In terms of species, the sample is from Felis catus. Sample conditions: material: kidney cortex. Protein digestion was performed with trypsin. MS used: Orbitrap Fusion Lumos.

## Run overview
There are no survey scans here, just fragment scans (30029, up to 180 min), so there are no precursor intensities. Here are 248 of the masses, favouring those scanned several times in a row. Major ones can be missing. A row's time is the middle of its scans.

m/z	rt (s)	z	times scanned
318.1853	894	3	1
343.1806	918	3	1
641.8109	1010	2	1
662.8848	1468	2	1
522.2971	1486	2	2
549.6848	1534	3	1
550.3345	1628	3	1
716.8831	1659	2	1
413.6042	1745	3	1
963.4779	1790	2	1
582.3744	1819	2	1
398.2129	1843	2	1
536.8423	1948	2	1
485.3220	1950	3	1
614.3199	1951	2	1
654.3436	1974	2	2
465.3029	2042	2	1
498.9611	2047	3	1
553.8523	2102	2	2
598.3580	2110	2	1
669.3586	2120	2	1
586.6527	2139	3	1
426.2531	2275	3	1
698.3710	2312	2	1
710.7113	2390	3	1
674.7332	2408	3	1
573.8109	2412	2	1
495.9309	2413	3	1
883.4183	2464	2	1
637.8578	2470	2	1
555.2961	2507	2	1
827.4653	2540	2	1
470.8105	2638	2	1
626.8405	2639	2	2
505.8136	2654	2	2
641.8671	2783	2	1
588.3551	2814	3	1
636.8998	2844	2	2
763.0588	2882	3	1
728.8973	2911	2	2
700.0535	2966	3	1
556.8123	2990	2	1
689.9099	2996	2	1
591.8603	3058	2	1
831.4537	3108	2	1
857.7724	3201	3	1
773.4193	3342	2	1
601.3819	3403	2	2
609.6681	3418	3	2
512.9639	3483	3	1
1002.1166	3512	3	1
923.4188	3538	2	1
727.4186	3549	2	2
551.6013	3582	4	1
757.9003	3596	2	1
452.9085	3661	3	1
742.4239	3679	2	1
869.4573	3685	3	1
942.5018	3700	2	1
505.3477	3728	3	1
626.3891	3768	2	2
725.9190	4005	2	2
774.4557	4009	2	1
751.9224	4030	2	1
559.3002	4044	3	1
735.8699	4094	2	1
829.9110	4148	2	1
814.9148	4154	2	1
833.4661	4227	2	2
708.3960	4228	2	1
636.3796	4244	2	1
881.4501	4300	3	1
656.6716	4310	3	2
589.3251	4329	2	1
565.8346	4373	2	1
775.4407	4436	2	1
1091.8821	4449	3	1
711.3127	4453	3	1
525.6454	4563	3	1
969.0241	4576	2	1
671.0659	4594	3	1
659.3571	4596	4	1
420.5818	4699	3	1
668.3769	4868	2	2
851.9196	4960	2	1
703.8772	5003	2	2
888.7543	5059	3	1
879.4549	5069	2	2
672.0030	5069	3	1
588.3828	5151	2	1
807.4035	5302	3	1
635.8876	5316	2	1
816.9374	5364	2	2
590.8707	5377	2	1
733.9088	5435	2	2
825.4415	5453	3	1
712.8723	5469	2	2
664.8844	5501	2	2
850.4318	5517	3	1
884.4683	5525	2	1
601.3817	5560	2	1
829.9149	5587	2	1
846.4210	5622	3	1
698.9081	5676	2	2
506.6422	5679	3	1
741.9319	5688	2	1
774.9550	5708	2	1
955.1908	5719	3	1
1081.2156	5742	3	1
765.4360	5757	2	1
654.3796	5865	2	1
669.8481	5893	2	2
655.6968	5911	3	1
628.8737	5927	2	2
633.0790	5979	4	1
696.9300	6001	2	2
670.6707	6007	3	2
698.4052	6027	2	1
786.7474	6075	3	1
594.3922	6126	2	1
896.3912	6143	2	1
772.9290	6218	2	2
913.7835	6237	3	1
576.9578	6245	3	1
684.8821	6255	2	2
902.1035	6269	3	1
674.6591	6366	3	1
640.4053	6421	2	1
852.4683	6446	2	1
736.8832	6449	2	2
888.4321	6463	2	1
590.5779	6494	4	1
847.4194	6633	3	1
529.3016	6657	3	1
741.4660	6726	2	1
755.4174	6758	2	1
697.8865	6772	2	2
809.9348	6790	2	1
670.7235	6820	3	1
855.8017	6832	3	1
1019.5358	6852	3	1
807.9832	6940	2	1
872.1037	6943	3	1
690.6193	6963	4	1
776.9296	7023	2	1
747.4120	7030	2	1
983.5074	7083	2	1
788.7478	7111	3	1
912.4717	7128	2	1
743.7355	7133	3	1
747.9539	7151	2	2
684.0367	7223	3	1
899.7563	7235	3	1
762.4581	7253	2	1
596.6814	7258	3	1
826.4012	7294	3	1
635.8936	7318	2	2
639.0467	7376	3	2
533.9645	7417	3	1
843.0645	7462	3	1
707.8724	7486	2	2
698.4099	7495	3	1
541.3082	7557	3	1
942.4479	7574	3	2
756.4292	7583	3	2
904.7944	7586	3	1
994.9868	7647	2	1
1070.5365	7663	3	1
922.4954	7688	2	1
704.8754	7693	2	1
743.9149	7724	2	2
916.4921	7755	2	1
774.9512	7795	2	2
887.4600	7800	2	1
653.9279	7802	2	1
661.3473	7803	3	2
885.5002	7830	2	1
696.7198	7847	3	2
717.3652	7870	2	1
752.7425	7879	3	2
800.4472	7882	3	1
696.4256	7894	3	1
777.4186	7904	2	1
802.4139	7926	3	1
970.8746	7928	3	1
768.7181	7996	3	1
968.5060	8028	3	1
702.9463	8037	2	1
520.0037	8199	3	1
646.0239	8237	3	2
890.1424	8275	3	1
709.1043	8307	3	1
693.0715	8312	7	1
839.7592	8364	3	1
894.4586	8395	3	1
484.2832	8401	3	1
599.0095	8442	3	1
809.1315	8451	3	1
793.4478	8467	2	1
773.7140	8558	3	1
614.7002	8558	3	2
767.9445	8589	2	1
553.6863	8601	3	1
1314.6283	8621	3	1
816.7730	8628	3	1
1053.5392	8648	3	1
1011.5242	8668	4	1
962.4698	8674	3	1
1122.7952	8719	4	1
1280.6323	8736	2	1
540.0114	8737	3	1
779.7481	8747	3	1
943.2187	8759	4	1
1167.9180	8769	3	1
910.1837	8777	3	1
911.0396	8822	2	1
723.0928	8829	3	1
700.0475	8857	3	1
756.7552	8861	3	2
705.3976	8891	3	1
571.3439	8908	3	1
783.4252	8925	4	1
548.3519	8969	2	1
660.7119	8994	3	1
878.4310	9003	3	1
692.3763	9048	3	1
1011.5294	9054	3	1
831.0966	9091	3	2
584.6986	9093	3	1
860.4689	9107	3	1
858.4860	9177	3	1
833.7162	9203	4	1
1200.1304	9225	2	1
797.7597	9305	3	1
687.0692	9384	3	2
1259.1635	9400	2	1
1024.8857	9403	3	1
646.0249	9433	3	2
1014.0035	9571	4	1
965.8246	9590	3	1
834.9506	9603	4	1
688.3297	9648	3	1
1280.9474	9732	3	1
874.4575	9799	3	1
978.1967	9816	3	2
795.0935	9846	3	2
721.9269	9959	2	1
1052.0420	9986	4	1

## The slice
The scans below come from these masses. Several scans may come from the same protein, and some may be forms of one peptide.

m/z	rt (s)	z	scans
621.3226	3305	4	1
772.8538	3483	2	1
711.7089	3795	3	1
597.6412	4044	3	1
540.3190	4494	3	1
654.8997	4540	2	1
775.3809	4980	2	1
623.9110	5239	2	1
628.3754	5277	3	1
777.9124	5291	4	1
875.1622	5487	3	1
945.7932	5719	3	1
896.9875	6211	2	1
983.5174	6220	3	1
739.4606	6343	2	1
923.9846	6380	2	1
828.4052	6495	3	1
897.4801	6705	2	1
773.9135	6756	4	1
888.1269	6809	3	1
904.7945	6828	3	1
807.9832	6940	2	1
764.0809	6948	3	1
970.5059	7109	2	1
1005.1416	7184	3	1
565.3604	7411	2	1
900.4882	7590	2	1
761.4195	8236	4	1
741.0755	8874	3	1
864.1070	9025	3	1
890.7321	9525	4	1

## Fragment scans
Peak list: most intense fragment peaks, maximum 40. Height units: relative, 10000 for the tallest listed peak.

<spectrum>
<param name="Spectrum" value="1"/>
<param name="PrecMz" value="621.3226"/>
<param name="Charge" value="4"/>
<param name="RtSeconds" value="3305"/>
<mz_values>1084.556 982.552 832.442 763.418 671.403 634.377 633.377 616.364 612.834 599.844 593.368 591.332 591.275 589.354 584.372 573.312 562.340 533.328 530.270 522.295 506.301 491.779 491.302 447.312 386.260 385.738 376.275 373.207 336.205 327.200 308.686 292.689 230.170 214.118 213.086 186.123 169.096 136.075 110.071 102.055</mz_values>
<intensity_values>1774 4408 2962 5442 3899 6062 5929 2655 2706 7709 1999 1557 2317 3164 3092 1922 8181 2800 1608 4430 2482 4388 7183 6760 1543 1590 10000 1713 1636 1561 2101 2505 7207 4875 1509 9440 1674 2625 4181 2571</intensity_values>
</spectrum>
Match: no confident match

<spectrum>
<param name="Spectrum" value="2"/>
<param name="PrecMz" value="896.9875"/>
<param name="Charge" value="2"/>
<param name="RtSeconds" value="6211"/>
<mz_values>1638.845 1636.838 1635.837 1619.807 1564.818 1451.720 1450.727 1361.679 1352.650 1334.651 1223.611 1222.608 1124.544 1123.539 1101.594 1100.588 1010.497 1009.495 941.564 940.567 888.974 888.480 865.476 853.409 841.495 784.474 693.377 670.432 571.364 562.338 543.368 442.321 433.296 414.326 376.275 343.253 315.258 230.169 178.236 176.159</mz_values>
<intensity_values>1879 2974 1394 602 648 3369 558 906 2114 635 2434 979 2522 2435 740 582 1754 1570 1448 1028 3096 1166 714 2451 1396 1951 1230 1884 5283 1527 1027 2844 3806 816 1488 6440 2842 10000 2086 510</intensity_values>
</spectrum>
Match: [TMT6plex]-IVEVNGVC[Carbamidomethyl]MEGK[TMT6plex]
Certainty: 0.99
Protein: Na(+)/H(+) exchange regulatory cofactor NHE-RF (SLC9A3R1, A0ABI8AF27)
Fragment ions:
ion	m/z
y1	376.28
y2	433.30
y3	562.34
y4	693.38
y5	853.41
y7	1009.50
y8	1123.54
y9	1222.61
y11	1450.73
b1	343.25
b2	442.32
b3	571.36
b4	670.43
b5	784.47
b6	841.50
b7	940.57
b8	1100.59
a1	315.26
a2	414.33
a3	543.37
prec-17(2+)	888.48
intact tag	230.17
y7 M+1	1010.50
b8 M+1	1101.59
y8 M+1	1124.54

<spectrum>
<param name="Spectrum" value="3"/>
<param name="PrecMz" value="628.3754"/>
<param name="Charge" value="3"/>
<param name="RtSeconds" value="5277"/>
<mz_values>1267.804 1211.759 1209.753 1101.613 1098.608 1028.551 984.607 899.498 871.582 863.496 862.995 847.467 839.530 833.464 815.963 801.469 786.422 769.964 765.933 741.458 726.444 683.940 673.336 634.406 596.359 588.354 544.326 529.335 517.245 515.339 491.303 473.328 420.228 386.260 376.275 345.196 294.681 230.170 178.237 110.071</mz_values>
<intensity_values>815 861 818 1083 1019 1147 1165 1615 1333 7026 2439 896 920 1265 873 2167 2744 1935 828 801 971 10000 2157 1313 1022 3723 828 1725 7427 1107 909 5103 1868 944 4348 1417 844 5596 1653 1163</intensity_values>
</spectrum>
Match: not identified

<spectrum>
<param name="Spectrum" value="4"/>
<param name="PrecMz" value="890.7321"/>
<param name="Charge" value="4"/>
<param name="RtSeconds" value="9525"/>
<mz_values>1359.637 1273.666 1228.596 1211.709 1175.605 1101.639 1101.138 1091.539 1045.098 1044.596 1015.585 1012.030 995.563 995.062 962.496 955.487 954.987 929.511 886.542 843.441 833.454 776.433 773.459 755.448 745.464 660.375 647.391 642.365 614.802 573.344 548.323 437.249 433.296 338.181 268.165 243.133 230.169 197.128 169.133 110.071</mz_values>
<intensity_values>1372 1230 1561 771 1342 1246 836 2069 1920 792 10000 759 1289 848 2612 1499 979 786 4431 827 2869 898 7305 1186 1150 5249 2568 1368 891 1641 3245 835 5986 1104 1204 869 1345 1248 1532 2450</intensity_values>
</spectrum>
Match: [TMT6plex]-TIESILEPVAQQISHLVIMHEEGEVDGK[TMT6plex]
Certainty: 0.99
Protein: Vinculin (A0ABI7ZZK2)
Fragment ions:
ion	m/z
y2	433.30
y3	548.32
y4	647.39
y5	776.43
y6	833.45
y7	962.50
y8	1091.54
y9	1228.60
y9(2+)	614.80
y10	1359.64
y15(2+)	954.99
b3	573.34
b4	660.38
b5	773.46
b6	886.54
b7	1015.59
b9	1211.71
b16(2+)	995.06
b17(2+)	1044.60
b18(2+)	1101.14
b4-18	642.37
b5-18	755.45
b15-18(2+)	929.51
a5	745.46
internal PV-28	169.13
internal PV	197.13
internal IE	243.13
internal PVA	268.17
internal ISH	338.18
internal SHLV	437.25
Imm-H	110.07
intact tag	230.17
y15(2+) M+1	955.49
b16(2+) M+1	995.56
b17(2+) M+1	1045.10
b18(2+) M+1	1101.64

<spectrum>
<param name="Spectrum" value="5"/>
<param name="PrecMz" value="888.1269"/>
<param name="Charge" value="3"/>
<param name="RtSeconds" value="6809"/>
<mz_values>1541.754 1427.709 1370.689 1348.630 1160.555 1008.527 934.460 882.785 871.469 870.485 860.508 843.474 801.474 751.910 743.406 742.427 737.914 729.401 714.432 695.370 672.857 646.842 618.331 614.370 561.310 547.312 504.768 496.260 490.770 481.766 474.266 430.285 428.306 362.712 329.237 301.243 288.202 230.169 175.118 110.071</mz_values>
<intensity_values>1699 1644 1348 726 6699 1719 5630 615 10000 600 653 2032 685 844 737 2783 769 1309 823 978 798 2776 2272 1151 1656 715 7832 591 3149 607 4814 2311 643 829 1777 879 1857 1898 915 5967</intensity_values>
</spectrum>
Match: [TMT6plex]-VTPSQEHLNGPLPEPFTN[Deamidated]GEIR
Certainty: 0.98
Protein: Na(+)/H(+) exchange regulatory cofactor NHE-RF (SLC9A3R1, A0ABI8AF27)
Fragment ions:
ion	m/z
y1	175.12
y2	288.20
y4	474.27
y8	934.46
y10	1160.56
y12	1370.69
y13	1427.71
y14	1541.75
b1	329.24
b2	430.29
b4	614.37
b5	742.43
b6	871.47
b7	1008.53
b7(2+)	504.77
b8(2+)	561.31
b9(2+)	618.33
b10(2+)	646.84
b11(2+)	695.37
b12(2+)	751.91
a1	301.24
a5	714.43
a6	843.47
Imm-H	110.07
intact tag	230.17

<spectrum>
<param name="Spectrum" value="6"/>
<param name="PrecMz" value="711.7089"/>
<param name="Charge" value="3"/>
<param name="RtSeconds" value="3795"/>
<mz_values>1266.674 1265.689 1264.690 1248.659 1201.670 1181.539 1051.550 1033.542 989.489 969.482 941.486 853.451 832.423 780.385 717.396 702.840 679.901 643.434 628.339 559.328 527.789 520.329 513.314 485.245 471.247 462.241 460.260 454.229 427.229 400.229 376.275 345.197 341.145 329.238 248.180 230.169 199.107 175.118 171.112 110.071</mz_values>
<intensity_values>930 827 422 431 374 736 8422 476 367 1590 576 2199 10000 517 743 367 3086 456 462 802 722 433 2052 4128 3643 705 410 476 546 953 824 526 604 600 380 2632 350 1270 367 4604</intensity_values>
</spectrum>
Match: [TMT6plex]-TEVTGDHIPTPQDLPQR
Certainty: 0.99
Protein: cAMP-regulated phosphoprotein 19 (ARPP19, A0ABI7XAH6)
Fragment ions:
ion	m/z
y1	175.12
y3	400.23
y4	513.31
y5	628.34
y7	853.45
y7(2+)	427.23
y9	1051.55
b2	460.26
b3	559.33
b5	717.40
b6	832.42
b7	969.48
b7(2+)	485.25
y9-18	1033.54
a7	941.49
internal PT-28	171.11
internal PT	199.11
internal PQD	341.15
internal PQDL	454.23
Imm-H	110.07
intact tag	230.17

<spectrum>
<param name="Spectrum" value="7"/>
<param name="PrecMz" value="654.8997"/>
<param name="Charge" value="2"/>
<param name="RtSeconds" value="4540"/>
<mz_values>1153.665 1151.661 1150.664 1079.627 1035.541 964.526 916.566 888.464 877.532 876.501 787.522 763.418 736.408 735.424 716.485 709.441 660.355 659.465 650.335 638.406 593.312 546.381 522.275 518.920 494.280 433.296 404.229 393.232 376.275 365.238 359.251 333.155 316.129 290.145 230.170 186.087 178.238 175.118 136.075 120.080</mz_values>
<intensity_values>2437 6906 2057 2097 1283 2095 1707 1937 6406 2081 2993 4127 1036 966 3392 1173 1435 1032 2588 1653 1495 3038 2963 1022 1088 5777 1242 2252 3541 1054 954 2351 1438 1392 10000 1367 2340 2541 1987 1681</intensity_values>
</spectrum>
Match: [TMT6plex]-YEAGLIGK[TMT6plex]
Certainty: 0.99
Protein: NADH dehydrogenase [ubiquinone] flavoprotein 1, mitochondrial (NDUFV1, A0ABI7YUI9)
Fragment ions:
ion	m/z
y1	376.28
y2	433.30
y3	546.38
y4	659.47
y5	716.49
y6	787.52
y7	916.57
b1	393.23
b2	522.28
b3	593.31
b4	650.34
b5	763.42
b6	876.50
y1-17	359.25
a1	365.24
a2	494.28
a5	735.42
Imm-Y	136.08
intact tag	230.17

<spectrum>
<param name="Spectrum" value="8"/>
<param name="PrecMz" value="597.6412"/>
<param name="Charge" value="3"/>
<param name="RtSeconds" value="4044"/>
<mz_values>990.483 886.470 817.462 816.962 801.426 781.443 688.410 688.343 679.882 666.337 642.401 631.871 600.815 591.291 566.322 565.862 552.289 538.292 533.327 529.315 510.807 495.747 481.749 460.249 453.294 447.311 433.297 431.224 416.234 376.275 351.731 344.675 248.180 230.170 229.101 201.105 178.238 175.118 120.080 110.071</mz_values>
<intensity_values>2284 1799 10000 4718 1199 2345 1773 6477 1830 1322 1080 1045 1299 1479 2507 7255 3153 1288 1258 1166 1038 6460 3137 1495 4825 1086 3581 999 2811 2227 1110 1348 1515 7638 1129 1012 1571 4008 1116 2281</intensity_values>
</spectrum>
Match: [TMT6plex]-REGMGTELPMIGDR
Certainty: 0.90
Protein: peptidylprolyl isomerase (FKBP4, A0ABI7Z705)
Fragment ions:
ion	m/z
y1	175.12
y4	460.25
y5	591.29
y6	688.34
y6(2+)	344.68
y7	801.43
b6(2+)	431.22
b7	990.48
b7(2+)	495.75
b8(2+)	552.29
b9(2+)	600.82
b10(2+)	666.34
intact tag	230.17

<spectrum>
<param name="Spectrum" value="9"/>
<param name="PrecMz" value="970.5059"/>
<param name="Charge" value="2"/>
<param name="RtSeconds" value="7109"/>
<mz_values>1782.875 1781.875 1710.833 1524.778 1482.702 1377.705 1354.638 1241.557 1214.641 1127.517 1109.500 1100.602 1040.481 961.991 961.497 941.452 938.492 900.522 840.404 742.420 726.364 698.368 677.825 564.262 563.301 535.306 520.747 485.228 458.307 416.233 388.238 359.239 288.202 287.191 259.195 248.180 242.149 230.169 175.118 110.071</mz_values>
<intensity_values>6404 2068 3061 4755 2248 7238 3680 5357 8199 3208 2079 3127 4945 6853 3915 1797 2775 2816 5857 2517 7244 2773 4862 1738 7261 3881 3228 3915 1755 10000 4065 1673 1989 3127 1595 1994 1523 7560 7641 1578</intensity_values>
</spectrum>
Match: [TMT6plex]-GEFYNEASNLQVAIR
Certainty: 0.99
Protein: NADH dehydrogenase [ubiquinone] flavoprotein 1, mitochondrial (NDUFV1, A0ABI7YUI9)
Fragment ions:
ion	m/z
y1	175.12
y2	288.20
y3	359.24
y4	458.31
y8	900.52
y10	1100.60
y11	1214.64
y12	1377.71
y13	1524.78
b1	287.19
b2	416.23
b3	563.30
b4	726.36
b5	840.40
b7	1040.48
b8	1127.52
b9	1241.56
b10	1354.64
b11	1482.70
b8-18	1109.50
a1	259.20
a2	388.24
a3	535.31
a4	698.37
prec-18(2+)	961.50
prec-17(2+)	961.99
internal LQ	242.15
intact tag	230.17

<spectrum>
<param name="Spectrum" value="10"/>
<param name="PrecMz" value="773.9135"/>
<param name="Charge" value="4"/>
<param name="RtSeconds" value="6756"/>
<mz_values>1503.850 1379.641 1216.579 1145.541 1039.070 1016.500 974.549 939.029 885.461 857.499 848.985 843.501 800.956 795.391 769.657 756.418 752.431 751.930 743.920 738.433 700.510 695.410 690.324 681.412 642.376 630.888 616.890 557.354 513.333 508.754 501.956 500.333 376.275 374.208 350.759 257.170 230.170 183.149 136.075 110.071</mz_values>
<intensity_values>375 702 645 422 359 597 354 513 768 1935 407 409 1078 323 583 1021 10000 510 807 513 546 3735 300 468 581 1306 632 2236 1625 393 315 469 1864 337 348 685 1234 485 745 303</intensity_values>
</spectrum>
Match: [TMT6plex]-LK[TMT6plex]PTTNFENPIYAEMENEHK[TMT6plex]
Certainty: 0.99
Protein: EGF-like domain-containing protein (LRP2, A0ABI8A380)
Fragment ions:
ion	m/z
y1	376.28
y2	513.33
y2(2+)	257.17
y3	642.38
y4	756.42
y5	885.46
y6	1016.50
y6(2+)	508.75
y7	1145.54
y8	1216.58
y9	1379.64
y9(2+)	690.32
y11(2+)	795.39
b2	700.51
b2(2+)	350.76
b5(2+)	500.33
b6(2+)	557.35
b7(2+)	630.89
b8(2+)	695.41
b9	1503.85
b9(2+)	752.43
b10(2+)	800.96
b11(2+)	857.50
b12(2+)	939.03
b13(2+)	974.55
b14(2+)	1039.07
b9-17(2+)	743.92
b11-17(2+)	848.99
prec-17(4+)	769.66
internal PIY	374.21
Imm-H	110.07
Imm-Y	136.08
intact tag	230.17

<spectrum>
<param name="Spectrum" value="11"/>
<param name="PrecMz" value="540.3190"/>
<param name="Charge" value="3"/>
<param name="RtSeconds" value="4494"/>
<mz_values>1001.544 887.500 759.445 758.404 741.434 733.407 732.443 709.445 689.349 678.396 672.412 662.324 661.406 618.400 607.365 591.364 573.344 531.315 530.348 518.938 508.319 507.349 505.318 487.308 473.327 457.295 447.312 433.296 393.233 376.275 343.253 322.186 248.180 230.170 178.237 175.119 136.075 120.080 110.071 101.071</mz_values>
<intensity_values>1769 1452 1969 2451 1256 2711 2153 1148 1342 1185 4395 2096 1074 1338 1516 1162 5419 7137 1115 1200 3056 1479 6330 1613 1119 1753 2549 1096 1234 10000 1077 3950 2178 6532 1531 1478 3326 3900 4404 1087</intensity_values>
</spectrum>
Match: [TMT6plex]-LTEVSQNIEK[TMT6plex]
Certainty: 0.99
Protein: Formin binding protein 1 (FNBP1, A0ABI7YEJ4)
Fragment ions:
ion	m/z
y1	376.28
y2	505.32
y3	618.40
y4	732.44
b1	343.25
b3	573.34
b4	672.41
b5	759.45
b6	887.50
b7	1001.54
y2-18	487.31
b5-18	741.43
Imm-Q	101.07
intact tag	230.17

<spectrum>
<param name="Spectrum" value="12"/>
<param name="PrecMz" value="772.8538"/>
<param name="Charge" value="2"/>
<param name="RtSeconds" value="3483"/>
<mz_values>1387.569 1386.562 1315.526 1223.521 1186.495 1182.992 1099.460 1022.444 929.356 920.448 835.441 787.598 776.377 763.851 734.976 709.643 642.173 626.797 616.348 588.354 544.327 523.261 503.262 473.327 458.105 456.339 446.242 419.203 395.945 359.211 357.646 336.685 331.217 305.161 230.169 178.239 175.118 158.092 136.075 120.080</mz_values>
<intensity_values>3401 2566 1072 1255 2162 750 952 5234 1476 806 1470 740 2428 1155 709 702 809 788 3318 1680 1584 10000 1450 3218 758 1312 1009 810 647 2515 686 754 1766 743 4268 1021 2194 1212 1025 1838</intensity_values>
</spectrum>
Match: [TMT6plex]-ESGIC[Carbamidomethyl]MDSGGFR
Certainty: 0.99
Protein: Secernin-2 (SCRN2, A0ABI8AJR8)
Fragment ions:
ion	m/z
y1	175.12
y5	523.26
y8	929.36
y10	1099.46
y11	1186.50
b1	359.21
b2	446.24
b3	503.26
b4	616.35
b5	776.38
b7	1022.44
b10	1223.52
y1-17	158.09
y2-17	305.16
y4-17	419.20
a1	331.22
a4	588.35
prec-18(2+)	763.85
Imm-F	120.08
intact tag	230.17

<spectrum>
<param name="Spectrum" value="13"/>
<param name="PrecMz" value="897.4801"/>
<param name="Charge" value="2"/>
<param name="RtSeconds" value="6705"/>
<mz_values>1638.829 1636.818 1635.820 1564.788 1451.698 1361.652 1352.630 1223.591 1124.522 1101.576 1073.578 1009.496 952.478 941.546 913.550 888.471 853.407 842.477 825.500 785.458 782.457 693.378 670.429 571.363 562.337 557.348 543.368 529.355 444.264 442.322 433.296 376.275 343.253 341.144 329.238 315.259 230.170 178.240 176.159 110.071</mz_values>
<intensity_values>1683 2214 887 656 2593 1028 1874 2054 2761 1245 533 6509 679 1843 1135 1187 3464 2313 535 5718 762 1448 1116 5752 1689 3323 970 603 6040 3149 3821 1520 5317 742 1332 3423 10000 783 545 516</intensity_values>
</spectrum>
Compared with scan 2, this peptide measures about 0.99 Da heavier. Shared peaks include scan 2's b3, b4, y1, y2, y3, y4, y5 and y7. Moved by the same mass: that scan's b5 to 785.46, b6 to 842.48, b7 to 941.55, b8 to 1101.58, y8 to 1124.52.
Match: [TMT6plex]-IVEVN[Deamidated]GVC[Carbamidomethyl]MEGK[TMT6plex]
Certainty: 0.99
Protein: Na(+)/H(+) exchange regulatory cofactor NHE-RF (SLC9A3R1, A0ABI8AF27)
Fragment ions:
ion	m/z
y1	376.28
y2	433.30
y3	562.34
y4	693.38
y5	853.41
y6	952.48
y7	1009.50
y8	1124.52
y9	1223.59
y10	1352.63
y11	1451.70
b1	343.25
b2	442.32
b3	571.36
b4	670.43
b5	785.46
b6	842.48
b7	941.55
b8	1101.58
b10	1361.65
a1	315.26
a3	543.37
a7	913.55
a8	1073.58
prec-18(2+)	888.47
intact tag	230.17

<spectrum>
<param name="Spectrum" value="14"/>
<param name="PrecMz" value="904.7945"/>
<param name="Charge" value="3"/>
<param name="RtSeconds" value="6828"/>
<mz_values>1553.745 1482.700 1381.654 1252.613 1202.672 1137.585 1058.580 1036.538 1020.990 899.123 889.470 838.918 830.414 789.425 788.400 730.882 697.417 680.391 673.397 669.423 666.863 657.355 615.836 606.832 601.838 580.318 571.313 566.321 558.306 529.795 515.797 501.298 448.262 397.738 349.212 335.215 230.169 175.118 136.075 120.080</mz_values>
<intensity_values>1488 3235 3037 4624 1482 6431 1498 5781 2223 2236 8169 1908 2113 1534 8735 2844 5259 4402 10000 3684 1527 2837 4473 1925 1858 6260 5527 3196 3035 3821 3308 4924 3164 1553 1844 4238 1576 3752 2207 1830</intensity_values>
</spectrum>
Match: [TMT6plex]-RDPVPTYTATEDTFTDTANLVR
Certainty: 0.99
Protein: EGF-like domain-containing protein (LRP2, A0ABI8A380)
Fragment ions:
ion	m/z
y1	175.12
y6	673.40
y8	889.47
y9	1036.54
y10	1137.59
y11	1252.61
y12	1381.65
y13	1482.70
y14	1553.75
b2	501.30
b4	697.42
b4(2+)	349.21
b5(2+)	397.74
b6(2+)	448.26
b7	1058.58
b7(2+)	529.80
b8(2+)	580.32
b9(2+)	615.84
b11(2+)	730.88
b12(2+)	788.40
b13(2+)	838.92
b4-17	680.39
b8-18(2+)	571.31
b9-18(2+)	606.83
b10-18(2+)	657.36
a4	669.42
prec-17(3+)	899.12
Imm-F	120.08
Imm-Y	136.08
intact tag	230.17

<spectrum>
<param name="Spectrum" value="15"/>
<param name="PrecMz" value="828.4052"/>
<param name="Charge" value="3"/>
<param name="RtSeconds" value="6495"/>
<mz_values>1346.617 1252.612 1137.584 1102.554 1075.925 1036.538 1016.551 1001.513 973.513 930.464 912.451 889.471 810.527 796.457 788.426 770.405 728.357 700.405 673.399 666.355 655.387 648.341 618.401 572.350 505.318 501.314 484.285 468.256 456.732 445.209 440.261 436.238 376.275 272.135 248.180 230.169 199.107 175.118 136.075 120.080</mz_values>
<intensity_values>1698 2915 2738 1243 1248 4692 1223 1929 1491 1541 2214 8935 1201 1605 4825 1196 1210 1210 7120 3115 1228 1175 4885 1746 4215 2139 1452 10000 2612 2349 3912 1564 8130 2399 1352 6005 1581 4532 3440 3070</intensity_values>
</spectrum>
Against scan 14, this peptide measures about 229.17 Da lighter. Recurring here: scan 14's y1, y6, y8, y9, y10 and y11. Shifted by that mass: scan 14's b2 to 272.14, b4 to 468.26.
Match: RDPVPTYTATEDTFTDTANLVR
Certainty: 0.99
Protein: EGF-like domain-containing protein (LRP2, A0ABI8A380)
Fragment ions:
ion	m/z
y1	175.12
y4	501.31
y5	572.35
y6	673.40
y7	788.43
y8	889.47
y9	1036.54
y10	1137.58
y11	1252.61
b2	272.14
b4	468.26
b6	666.36
b8	930.46
b10	1102.55
b12	1346.62
y4-17	484.29
y6-18	655.39
y8-18(2+)	436.24
b6-18	648.34
b8-18	912.45
b8-18(2+)	456.73
a4	440.26
internal PT	199.11
Imm-F	120.08
Imm-Y	136.08

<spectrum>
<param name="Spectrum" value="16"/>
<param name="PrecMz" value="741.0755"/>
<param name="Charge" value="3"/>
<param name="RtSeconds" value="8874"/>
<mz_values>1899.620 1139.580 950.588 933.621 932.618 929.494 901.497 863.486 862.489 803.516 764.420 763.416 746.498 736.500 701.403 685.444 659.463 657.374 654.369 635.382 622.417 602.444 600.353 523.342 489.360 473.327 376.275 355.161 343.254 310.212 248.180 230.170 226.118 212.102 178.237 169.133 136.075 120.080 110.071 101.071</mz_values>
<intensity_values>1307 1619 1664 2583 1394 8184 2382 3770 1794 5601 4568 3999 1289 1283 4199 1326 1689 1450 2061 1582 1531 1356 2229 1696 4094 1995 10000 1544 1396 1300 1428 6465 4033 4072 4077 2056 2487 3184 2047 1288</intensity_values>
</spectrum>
Match: [TMT6plex]-LEQTPMPNMFGSGLLK[TMT6plex]
Certainty: 0.99
Protein: Peptidase M20 dimerisation domain-containing protein (PM20D1, A0ABI7XTH0)
Fragment ions:
ion	m/z
y1	376.28
y2	489.36
y3	602.44
y4	659.46
y5	746.50
y6	803.52
y7	950.59
b1	343.25
b3	600.35
b4	701.40
b6	929.49
a6	901.50
internal PN	212.10
Imm-Q	101.07
Imm-F	120.08
intact tag	230.17

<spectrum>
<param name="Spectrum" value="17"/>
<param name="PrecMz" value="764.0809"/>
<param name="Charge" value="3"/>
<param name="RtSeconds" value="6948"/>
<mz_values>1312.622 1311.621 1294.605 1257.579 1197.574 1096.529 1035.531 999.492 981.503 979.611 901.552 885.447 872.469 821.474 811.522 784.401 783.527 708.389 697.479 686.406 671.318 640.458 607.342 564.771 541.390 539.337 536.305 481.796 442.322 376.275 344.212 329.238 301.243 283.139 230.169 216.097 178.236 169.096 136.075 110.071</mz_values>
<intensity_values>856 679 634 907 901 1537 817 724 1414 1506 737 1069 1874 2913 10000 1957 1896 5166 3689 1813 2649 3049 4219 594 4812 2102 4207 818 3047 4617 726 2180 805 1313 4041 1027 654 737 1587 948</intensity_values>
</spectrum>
Match: [TMT6plex]-VIVVGNPANTN[Deamidated]C[Carbamidomethyl]LTAC[Carbamidomethyl]K[TMT6plex]
Certainty: 0.98
Protein: Malate dehydrogenase, cytoplasmic (MDH1, Q7YRU4)
Fragment ions:
ion	m/z
y1	376.28
y2	536.31
y3	607.34
y4	708.39
y5	821.47
y6	981.50
y7	1096.53
y8	1197.57
y9	1311.62
b1	329.24
b2	442.32
b3	541.39
b4	640.46
b5	697.48
b6	811.52
b8	979.61
y9-17	1294.61
a1	301.24
a6	783.53
internal PA	169.10
internal NT	216.10
internal NPA	283.14
intact tag	230.17
y9 M+1	1312.62

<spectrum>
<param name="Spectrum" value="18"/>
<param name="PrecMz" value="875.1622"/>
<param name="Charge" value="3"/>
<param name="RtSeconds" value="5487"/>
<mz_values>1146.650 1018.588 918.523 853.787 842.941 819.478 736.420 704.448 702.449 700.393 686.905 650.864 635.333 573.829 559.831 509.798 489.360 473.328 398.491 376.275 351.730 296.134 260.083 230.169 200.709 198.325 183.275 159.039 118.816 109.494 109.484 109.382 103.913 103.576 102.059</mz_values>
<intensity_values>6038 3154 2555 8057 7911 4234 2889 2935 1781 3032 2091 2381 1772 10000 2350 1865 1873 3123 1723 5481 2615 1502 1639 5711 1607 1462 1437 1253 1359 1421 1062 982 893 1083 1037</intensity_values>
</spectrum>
Match: [TMT6plex]-K[TMT6plex]DSSAAQPGVAFSVDNTIK[TMT6plex] isolated at M+1
Certainty: 0.99
Protein: Leucine-rich repeat protein SHOC-2 (SHOC2, A0ABI7W0R2)
Fragment ions:
ion	m/z
y1	376.28
y2	489.36
y4	704.45
y5	819.48
b2	702.45
b2(2+)	351.73
b6	1018.59
b6(2+)	509.80
b7	1146.65
b7(2+)	573.83
b9(2+)	650.86
b10(2+)	700.39
intact tag	230.17

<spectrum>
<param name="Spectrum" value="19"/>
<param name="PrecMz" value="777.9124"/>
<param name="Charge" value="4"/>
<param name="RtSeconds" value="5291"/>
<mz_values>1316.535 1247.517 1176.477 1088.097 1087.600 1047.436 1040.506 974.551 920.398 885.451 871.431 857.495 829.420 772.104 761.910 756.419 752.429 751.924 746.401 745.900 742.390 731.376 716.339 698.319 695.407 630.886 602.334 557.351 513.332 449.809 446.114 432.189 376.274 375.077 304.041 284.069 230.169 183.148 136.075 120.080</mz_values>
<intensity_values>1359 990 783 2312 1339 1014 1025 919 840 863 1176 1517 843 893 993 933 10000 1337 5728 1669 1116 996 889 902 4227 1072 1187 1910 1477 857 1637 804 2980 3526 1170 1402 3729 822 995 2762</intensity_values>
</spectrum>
Compared with scan 10, the neutral mass is about 16.00 Da heavier. The peaks in common include that scan's b8(2+), b9(2+), b11(2+), b13(2+), y1, y2, y4 and y5. Moved by the same mass, divided by the ion's charge: that scan's y9(2+) to 698.32.
Match: [TMT6plex]-LK[TMT6plex]PTTNFENPIYAEM[Oxidation]ENEHK[TMT6plex]
Certainty: 0.99
Protein: EGF-like domain-containing protein (LRP2, A0ABI8A380)
Fragment ions:
ion	m/z
y1	376.27
y2	513.33
y4	756.42
y5	885.45
y9(2+)	698.32
b4(2+)	449.81
b6(2+)	557.35
b7(2+)	630.89
b8(2+)	695.41
b9(2+)	752.43
b11(2+)	857.50
b13(2+)	974.55
prec-64(4+)	761.91
Imm-F	120.08
Imm-Y	136.08
intact tag	230.17

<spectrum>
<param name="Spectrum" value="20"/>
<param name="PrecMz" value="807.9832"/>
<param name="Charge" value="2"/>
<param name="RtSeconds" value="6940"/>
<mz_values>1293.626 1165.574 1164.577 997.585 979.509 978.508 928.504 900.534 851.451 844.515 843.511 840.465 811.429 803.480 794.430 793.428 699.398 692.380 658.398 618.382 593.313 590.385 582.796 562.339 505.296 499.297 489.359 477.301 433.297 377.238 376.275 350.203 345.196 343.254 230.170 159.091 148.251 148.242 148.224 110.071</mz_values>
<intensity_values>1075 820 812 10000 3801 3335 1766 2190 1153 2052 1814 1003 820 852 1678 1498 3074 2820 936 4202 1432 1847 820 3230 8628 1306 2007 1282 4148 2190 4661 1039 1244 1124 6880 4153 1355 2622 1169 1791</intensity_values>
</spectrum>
Match: [TMT6plex]-FQIPPNAELK[TMT6plex]
Certainty: 0.99
Protein: peptidylprolyl isomerase (FKBP4, A0ABI7Z705)
Fragment ions:
ion	m/z
y1	376.28
y2	489.36
y5	803.48
y6	900.53
y7(2+)	499.30
b1	377.24
b2	505.30
b3	618.38
a2	477.30
a3	590.39
intact tag	230.17

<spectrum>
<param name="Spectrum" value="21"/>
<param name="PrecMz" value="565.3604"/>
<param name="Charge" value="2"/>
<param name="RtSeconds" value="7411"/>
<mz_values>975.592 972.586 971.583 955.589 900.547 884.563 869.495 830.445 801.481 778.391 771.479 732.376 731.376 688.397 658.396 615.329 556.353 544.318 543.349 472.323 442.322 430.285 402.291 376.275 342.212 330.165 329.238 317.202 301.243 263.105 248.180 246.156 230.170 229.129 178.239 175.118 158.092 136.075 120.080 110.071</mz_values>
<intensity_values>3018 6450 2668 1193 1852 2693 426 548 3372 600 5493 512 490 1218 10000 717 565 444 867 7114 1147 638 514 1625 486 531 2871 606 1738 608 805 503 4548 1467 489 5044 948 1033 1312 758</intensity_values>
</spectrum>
Match: [TMT6plex]-VITDLLAR
Certainty: 0.99
Protein: Secernin-2 (SCRN2, A0ABI8AJR8)
Fragment ions:
ion	m/z
y1	175.12
y2	246.16
y4	472.32
y6	688.40
y7	801.48
b1	329.24
b2	442.32
b4	658.40
b5	771.48
b6	884.56
y1-17	158.09
y2-17	229.13
y3-17	342.21
a1	301.24
prec-18(2+)	556.35
internal ITD	330.17
intact tag	230.17

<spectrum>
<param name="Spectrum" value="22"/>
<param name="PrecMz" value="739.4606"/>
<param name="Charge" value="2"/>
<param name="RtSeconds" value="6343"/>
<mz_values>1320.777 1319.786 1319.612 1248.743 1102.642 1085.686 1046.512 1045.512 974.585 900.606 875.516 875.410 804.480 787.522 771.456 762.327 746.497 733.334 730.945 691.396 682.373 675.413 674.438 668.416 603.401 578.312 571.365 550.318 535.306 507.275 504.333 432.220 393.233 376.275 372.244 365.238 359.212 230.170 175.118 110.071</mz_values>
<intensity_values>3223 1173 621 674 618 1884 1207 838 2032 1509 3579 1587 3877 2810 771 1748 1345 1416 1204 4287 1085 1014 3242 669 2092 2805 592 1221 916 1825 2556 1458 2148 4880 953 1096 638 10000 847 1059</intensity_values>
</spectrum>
Match: [TMT6plex]-YNALLAVQK[TMT6plex]
Certainty: 0.99
Protein: V-type proton ATPase subunit H (ATP6V1H, A0ABI7XEG8)
Fragment ions:
ion	m/z
y1	376.28
y2	504.33
y3	603.40
y4	674.44
y5	787.52
y6	900.61
y8	1085.69
b1	393.23
b2	507.28
b3	578.31
b4	691.40
b5	804.48
b6	875.52
b7	974.59
b8	1102.64
a1	365.24
a3	550.32
prec-17(2+)	730.95
intact tag	230.17

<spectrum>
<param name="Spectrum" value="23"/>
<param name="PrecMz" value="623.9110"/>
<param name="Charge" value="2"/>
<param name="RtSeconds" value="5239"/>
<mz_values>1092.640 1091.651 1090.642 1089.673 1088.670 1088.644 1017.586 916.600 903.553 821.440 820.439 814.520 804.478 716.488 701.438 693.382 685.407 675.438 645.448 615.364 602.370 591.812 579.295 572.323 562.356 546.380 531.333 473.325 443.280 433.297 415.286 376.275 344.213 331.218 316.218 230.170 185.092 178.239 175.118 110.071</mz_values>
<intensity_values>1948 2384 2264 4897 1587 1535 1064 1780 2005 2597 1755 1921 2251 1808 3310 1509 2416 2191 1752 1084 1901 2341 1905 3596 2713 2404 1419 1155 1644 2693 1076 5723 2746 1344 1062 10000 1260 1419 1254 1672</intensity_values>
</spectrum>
Match: [TMT6plex]-TSLAVLGK[TMT6plex]
Certainty: 0.99
Protein: Major facilitator superfamily (MFS) profile domain-containing protein (SLC22A6, A0ABI7Z012)
Fragment ions:
ion	m/z
y1	376.28
y2	433.30
y3	546.38
y4	645.45
y5	716.49
y6(2+)	415.29
y7	916.60
b1	331.22
b3	531.33
b4	602.37
b5	701.44
b6	814.52
intact tag	230.17

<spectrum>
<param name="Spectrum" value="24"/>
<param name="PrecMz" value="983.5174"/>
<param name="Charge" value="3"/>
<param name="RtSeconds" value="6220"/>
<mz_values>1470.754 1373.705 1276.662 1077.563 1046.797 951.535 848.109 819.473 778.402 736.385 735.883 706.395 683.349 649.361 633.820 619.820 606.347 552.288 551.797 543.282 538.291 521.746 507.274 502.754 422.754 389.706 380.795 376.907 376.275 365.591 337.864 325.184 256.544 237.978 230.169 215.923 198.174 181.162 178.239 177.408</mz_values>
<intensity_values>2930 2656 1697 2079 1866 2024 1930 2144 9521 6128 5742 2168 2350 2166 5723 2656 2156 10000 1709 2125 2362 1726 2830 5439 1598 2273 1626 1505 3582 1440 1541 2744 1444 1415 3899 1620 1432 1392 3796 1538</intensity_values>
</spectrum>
Match: [TMT6plex]-GQPHEPQ[Deamidated]VYVLPPAQEELSENK[TMT6plex]
Certainty: 0.95
Protein: Ig-like domain-containing protein (A0ABI7Y2L6)
Fragment ions:
ion	m/z
y1	376.28
y4	706.40
y5	819.47
y7	1077.56
y9	1276.66
y10	1373.71
y11	1470.75
y11(2+)	735.88
b4	649.36
b4(2+)	325.18
b5	778.40
b5(2+)	389.71
b7(2+)	502.75
b8(2+)	552.29
b9(2+)	633.82
b10(2+)	683.35
b8-18(2+)	543.28
intact tag	230.17
y11(2+) M+1	736.39

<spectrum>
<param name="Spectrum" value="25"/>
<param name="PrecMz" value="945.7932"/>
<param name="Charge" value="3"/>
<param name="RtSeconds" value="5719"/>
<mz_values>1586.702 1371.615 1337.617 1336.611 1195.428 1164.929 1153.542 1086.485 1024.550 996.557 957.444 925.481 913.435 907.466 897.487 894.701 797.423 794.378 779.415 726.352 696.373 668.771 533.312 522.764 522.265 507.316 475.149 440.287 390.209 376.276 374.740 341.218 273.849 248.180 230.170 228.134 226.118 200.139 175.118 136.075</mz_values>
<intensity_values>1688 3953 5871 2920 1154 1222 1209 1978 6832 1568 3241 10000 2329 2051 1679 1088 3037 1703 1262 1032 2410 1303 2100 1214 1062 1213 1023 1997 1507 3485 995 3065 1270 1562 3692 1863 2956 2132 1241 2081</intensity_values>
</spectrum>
Match: [TMT6plex]-TTTYTQVPQSQGDLEYQMSTTAR
Certainty: 0.99
Protein: Junction plakoglobin (JUP, A0ABI8A071)
Fragment ions:
ion	m/z
y1	175.12
y7	794.38
y8	957.44
y9	1086.49
y12	1371.62
y14	1586.70
b3	533.31
b4	696.37
b5	797.42
b6	925.48
b7	1024.55
b5-18	779.42
b6-18	907.47
a6	897.49
a7	996.56
internal QV-28	200.14
internal PQ	226.12
internal QV	228.13
Imm-Y	136.08
intact tag	230.17

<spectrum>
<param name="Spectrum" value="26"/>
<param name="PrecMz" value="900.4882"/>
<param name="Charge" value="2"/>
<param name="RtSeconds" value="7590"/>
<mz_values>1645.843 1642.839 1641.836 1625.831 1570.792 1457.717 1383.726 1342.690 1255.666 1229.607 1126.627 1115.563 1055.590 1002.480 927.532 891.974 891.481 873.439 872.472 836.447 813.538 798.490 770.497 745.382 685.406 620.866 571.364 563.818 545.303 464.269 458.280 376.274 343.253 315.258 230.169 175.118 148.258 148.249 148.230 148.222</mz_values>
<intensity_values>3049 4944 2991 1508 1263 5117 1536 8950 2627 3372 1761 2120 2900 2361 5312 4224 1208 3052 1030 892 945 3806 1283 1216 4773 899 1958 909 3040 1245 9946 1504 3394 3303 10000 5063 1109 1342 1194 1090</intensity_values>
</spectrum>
Match: [TMT6plex]-IDLNLEQAEQLER
Certainty: 0.99
Protein: Family with sequence similarity 98 member B (FAM98B, A0ABI7YT72)
Fragment ions:
ion	m/z
y1	175.12
y4	545.30
y6	745.38
y7	873.44
y8	1002.48
y9	1115.56
y10	1229.61
y11	1342.69
y12	1457.72
b1	343.25
b2	458.28
b3	571.36
b4	685.41
b5	798.49
b6	927.53
b7	1055.59
b8	1126.63
b9	1255.67
b10	1383.73
a1	315.26
a5	770.50
prec-18(2+)	891.48
prec-17(2+)	891.97
intact tag	230.17

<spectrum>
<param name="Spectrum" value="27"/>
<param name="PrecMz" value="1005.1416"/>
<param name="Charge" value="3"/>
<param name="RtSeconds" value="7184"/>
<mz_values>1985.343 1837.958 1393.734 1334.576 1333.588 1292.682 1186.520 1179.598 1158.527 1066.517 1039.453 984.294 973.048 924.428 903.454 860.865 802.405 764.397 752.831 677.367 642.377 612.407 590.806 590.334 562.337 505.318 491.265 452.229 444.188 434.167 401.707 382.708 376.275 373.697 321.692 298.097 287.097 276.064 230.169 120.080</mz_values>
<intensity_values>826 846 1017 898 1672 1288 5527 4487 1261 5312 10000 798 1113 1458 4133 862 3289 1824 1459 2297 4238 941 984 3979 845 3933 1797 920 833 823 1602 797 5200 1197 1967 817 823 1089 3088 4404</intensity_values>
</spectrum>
Match: no peptide assigned

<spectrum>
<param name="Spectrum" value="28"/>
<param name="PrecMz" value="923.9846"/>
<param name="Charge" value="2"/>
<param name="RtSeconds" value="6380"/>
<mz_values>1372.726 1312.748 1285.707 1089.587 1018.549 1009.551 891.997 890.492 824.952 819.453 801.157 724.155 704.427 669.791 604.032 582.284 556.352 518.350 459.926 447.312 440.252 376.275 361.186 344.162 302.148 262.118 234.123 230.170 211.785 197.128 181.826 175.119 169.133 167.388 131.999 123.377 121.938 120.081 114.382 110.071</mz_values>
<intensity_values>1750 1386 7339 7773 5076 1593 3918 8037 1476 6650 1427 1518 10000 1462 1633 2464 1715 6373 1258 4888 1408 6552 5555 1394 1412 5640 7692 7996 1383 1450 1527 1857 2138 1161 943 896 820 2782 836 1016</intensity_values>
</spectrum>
Match: unknown

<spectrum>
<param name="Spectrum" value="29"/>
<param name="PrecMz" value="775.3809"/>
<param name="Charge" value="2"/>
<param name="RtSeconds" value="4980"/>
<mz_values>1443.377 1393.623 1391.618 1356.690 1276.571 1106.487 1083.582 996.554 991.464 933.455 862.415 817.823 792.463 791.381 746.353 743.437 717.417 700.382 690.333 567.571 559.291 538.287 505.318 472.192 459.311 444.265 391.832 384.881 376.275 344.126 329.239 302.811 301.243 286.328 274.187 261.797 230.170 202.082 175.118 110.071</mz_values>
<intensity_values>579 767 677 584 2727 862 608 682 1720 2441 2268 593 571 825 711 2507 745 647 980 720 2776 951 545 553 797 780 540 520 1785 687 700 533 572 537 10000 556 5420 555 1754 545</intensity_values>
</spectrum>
Match: [TMT6plex]-VDDMTAAPMDVR
Certainty: 0.99
Protein: Replication protein A C-terminal domain-containing protein (RPA2, A0ABI7Z4X7)
Fragment ions:
ion	m/z
y1	175.12
y2	274.19
y9	991.46
y10	1106.49
b1	329.24
b2	444.27
b3	559.29
b4	690.33
b5	791.38
b6	862.42
b7	933.46
b10	1276.57
a1	301.24
internal PMD	344.13
intact tag	230.17

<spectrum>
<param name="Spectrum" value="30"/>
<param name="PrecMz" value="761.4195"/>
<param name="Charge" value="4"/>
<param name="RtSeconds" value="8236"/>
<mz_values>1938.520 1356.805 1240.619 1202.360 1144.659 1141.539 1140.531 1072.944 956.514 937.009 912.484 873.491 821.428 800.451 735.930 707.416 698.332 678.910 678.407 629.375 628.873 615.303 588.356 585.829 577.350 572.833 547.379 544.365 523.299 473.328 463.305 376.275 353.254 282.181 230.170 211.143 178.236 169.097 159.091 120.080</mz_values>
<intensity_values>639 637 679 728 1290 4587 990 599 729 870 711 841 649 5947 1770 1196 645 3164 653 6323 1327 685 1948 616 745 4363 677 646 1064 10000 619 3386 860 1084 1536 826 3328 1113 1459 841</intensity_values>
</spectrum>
Match: [TMT6plex]-K[TMT6plex]EEEAVLVGGEWSPSLDGLDPK[TMT6plex]
Certainty: 0.99
Protein: DBC1/CARP1 catalytically inactive NUDIX hydrolase domain-containing protein (CCAR2, A0ABI8A8M2)
Fragment ions:
ion	m/z
y1	376.28
y2	473.33
y3	588.36
y6	873.49
y9(2+)	585.83
b5(2+)	523.30
b6	1144.66
b6(2+)	572.83
b7(2+)	629.38
b8	1356.81
b8(2+)	678.91
b9(2+)	707.42
b10(2+)	735.93
b11(2+)	800.45
b13(2+)	937.01
Imm-W	159.09
intact tag	230.17

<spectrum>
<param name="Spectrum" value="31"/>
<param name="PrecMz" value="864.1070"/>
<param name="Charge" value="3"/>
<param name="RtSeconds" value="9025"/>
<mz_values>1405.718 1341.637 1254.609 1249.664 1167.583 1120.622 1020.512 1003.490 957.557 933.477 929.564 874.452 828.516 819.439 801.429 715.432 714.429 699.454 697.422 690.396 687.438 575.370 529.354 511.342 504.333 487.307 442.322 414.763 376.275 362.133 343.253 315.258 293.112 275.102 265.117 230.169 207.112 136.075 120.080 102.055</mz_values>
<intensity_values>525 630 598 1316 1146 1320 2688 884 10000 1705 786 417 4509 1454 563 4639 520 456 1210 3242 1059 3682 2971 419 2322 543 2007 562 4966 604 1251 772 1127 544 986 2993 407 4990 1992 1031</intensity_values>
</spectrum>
Match: [TMT6plex]-IVSWLEYESSFSNEDAQK[TMT6plex]
Certainty: 0.99
Protein: peptidylprolyl isomerase (FKBP4, A0ABI7Z705)
Fragment ions:
ion	m/z
y1	376.28
y2	504.33
y3	575.37
y4	690.40
y5	819.44
y6	933.48
y7	1020.51
y8	1167.58
y9	1254.61
y10	1341.64
b1	343.25
b2	442.32
b3	529.35
b4	715.43
b5	828.52
b6	957.56
b7	1120.62
b8	1249.66
y2-17	487.31
y5-18	801.43
y7-17	1003.49
b3-18	511.34
b4-18	697.42
b10-18	1405.72
a1	315.26
a4	687.44
a6	929.56
internal EY-28	265.12
internal EY-18	275.10
internal EY	293.11
Imm-E	102.06
Imm-F	120.08
Imm-Y	136.08
intact tag	230.17

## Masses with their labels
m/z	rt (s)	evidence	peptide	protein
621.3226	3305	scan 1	not assigned	-
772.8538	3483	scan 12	[TMT6plex]-ESGIC[Carbamidomethyl]MDSGGFR	SCRN2
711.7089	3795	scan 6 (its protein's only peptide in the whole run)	[TMT6plex]-TEVTGDHIPTPQDLPQR	ARPP19 (rests on one peptide)
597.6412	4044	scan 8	[TMT6plex]-REGMGTELPMIGDR	FKBP4
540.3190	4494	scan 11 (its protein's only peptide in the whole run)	[TMT6plex]-LTEVSQNIEK[TMT6plex]	FNBP1 (rests on one peptide)
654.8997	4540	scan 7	[TMT6plex]-YEAGLIGK[TMT6plex]	NDUFV1
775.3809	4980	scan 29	[TMT6plex]-VDDMTAAPMDVR	RPA2
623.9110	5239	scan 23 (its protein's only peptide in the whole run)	[TMT6plex]-TSLAVLGK[TMT6plex]	SLC22A6 (rests on one peptide)
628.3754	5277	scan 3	not assigned	-
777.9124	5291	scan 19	[TMT6plex]-LK[TMT6plex]PTTNFENPIYAEM[Oxidation]ENEHK[TMT6plex]	LRP2
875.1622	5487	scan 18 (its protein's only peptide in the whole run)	[TMT6plex]-K[TMT6plex]DSSAAQPGVAFSVDNTIK[TMT6plex] isolated at M+1	SHOC2 (rests on one peptide)
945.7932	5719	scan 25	[TMT6plex]-TTTYTQVPQSQGDLEYQMSTTAR	JUP
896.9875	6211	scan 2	[TMT6plex]-IVEVNGVC[Carbamidomethyl]MEGK[TMT6plex]	SLC9A3R1
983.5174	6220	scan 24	[TMT6plex]-GQPHEPQ[Deamidated]VYVLPPAQEELSENK[TMT6plex]	Ig-like domain-containing protein (A0ABI7Y2L6)
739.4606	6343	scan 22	[TMT6plex]-YNALLAVQK[TMT6plex]	ATP6V1H
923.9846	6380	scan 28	not assigned	-
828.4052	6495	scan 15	RDPVPTYTATEDTFTDTANLVR	LRP2
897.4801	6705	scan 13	[TMT6plex]-IVEVN[Deamidated]GVC[Carbamidomethyl]MEGK[TMT6plex]	SLC9A3R1
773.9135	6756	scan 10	[TMT6plex]-LK[TMT6plex]PTTNFENPIYAEMENEHK[TMT6plex]	LRP2
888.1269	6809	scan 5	[TMT6plex]-VTPSQEHLNGPLPEPFTN[Deamidated]GEIR	SLC9A3R1
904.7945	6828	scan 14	[TMT6plex]-RDPVPTYTATEDTFTDTANLVR	LRP2
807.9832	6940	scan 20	[TMT6plex]-FQIPPNAELK[TMT6plex]	FKBP4
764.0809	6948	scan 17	[TMT6plex]-VIVVGNPANTN[Deamidated]C[Carbamidomethyl]LTAC[Carbamidomethyl]K[TMT6plex]	MDH1
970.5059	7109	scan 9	[TMT6plex]-GEFYNEASNLQVAIR	NDUFV1
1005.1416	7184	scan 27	not assigned	-
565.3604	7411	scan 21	[TMT6plex]-VITDLLAR	SCRN2
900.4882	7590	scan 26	[TMT6plex]-IDLNLEQAEQLER	FAM98B
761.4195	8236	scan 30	[TMT6plex]-K[TMT6plex]EEEAVLVGGEWSPSLDGLDPK[TMT6plex]	CCAR2
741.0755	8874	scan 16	[TMT6plex]-LEQTPMPNMFGSGLLK[TMT6plex]	PM20D1
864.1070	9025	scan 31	[TMT6plex]-IVSWLEYESSFSNEDAQK[TMT6plex]	FKBP4
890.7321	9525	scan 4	[TMT6plex]-TIESILEPVAQQISHLVIMHEEGEVDGK[TMT6plex]	Vinculin (A0ABI7ZZK2)

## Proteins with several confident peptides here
- Scans 2, 5 and 13: 2 peptides of Na(+)/H(+) exchange regulatory cofactor NHE-RF (SLC9A3R1, A0ABI8AF27). These scans cover residues 206-217 and 251-272 of its 366 residues.
- Scans 7 and 9: 2 peptides of NADH dehydrogenase [ubiquinone] flavoprotein 1, mitochondrial (NDUFV1, A0ABI7YUI9). These scans cover residues 160-174 and 177-184 of its 464 residues.
- Scans 8, 20 and 31: 3 peptides of peptidylprolyl isomerase (FKBP4, A0ABI7Z705). These scans cover residues 39-52, 235-244 and 296-313 of its 464 residues.
- Scans 10, 14, 15 and 19: 2 peptides of EGF-like domain-containing protein (LRP2, A0ABI8A380). These scans cover residues 4585-4604 and 4625-4646 of its 4651 residues.
- Scans 12 and 21: 2 peptides of Secernin-2 (SCRN2, A0ABI8AJR8). These scans cover residues 142-149 and 281-292 of its 433 residues.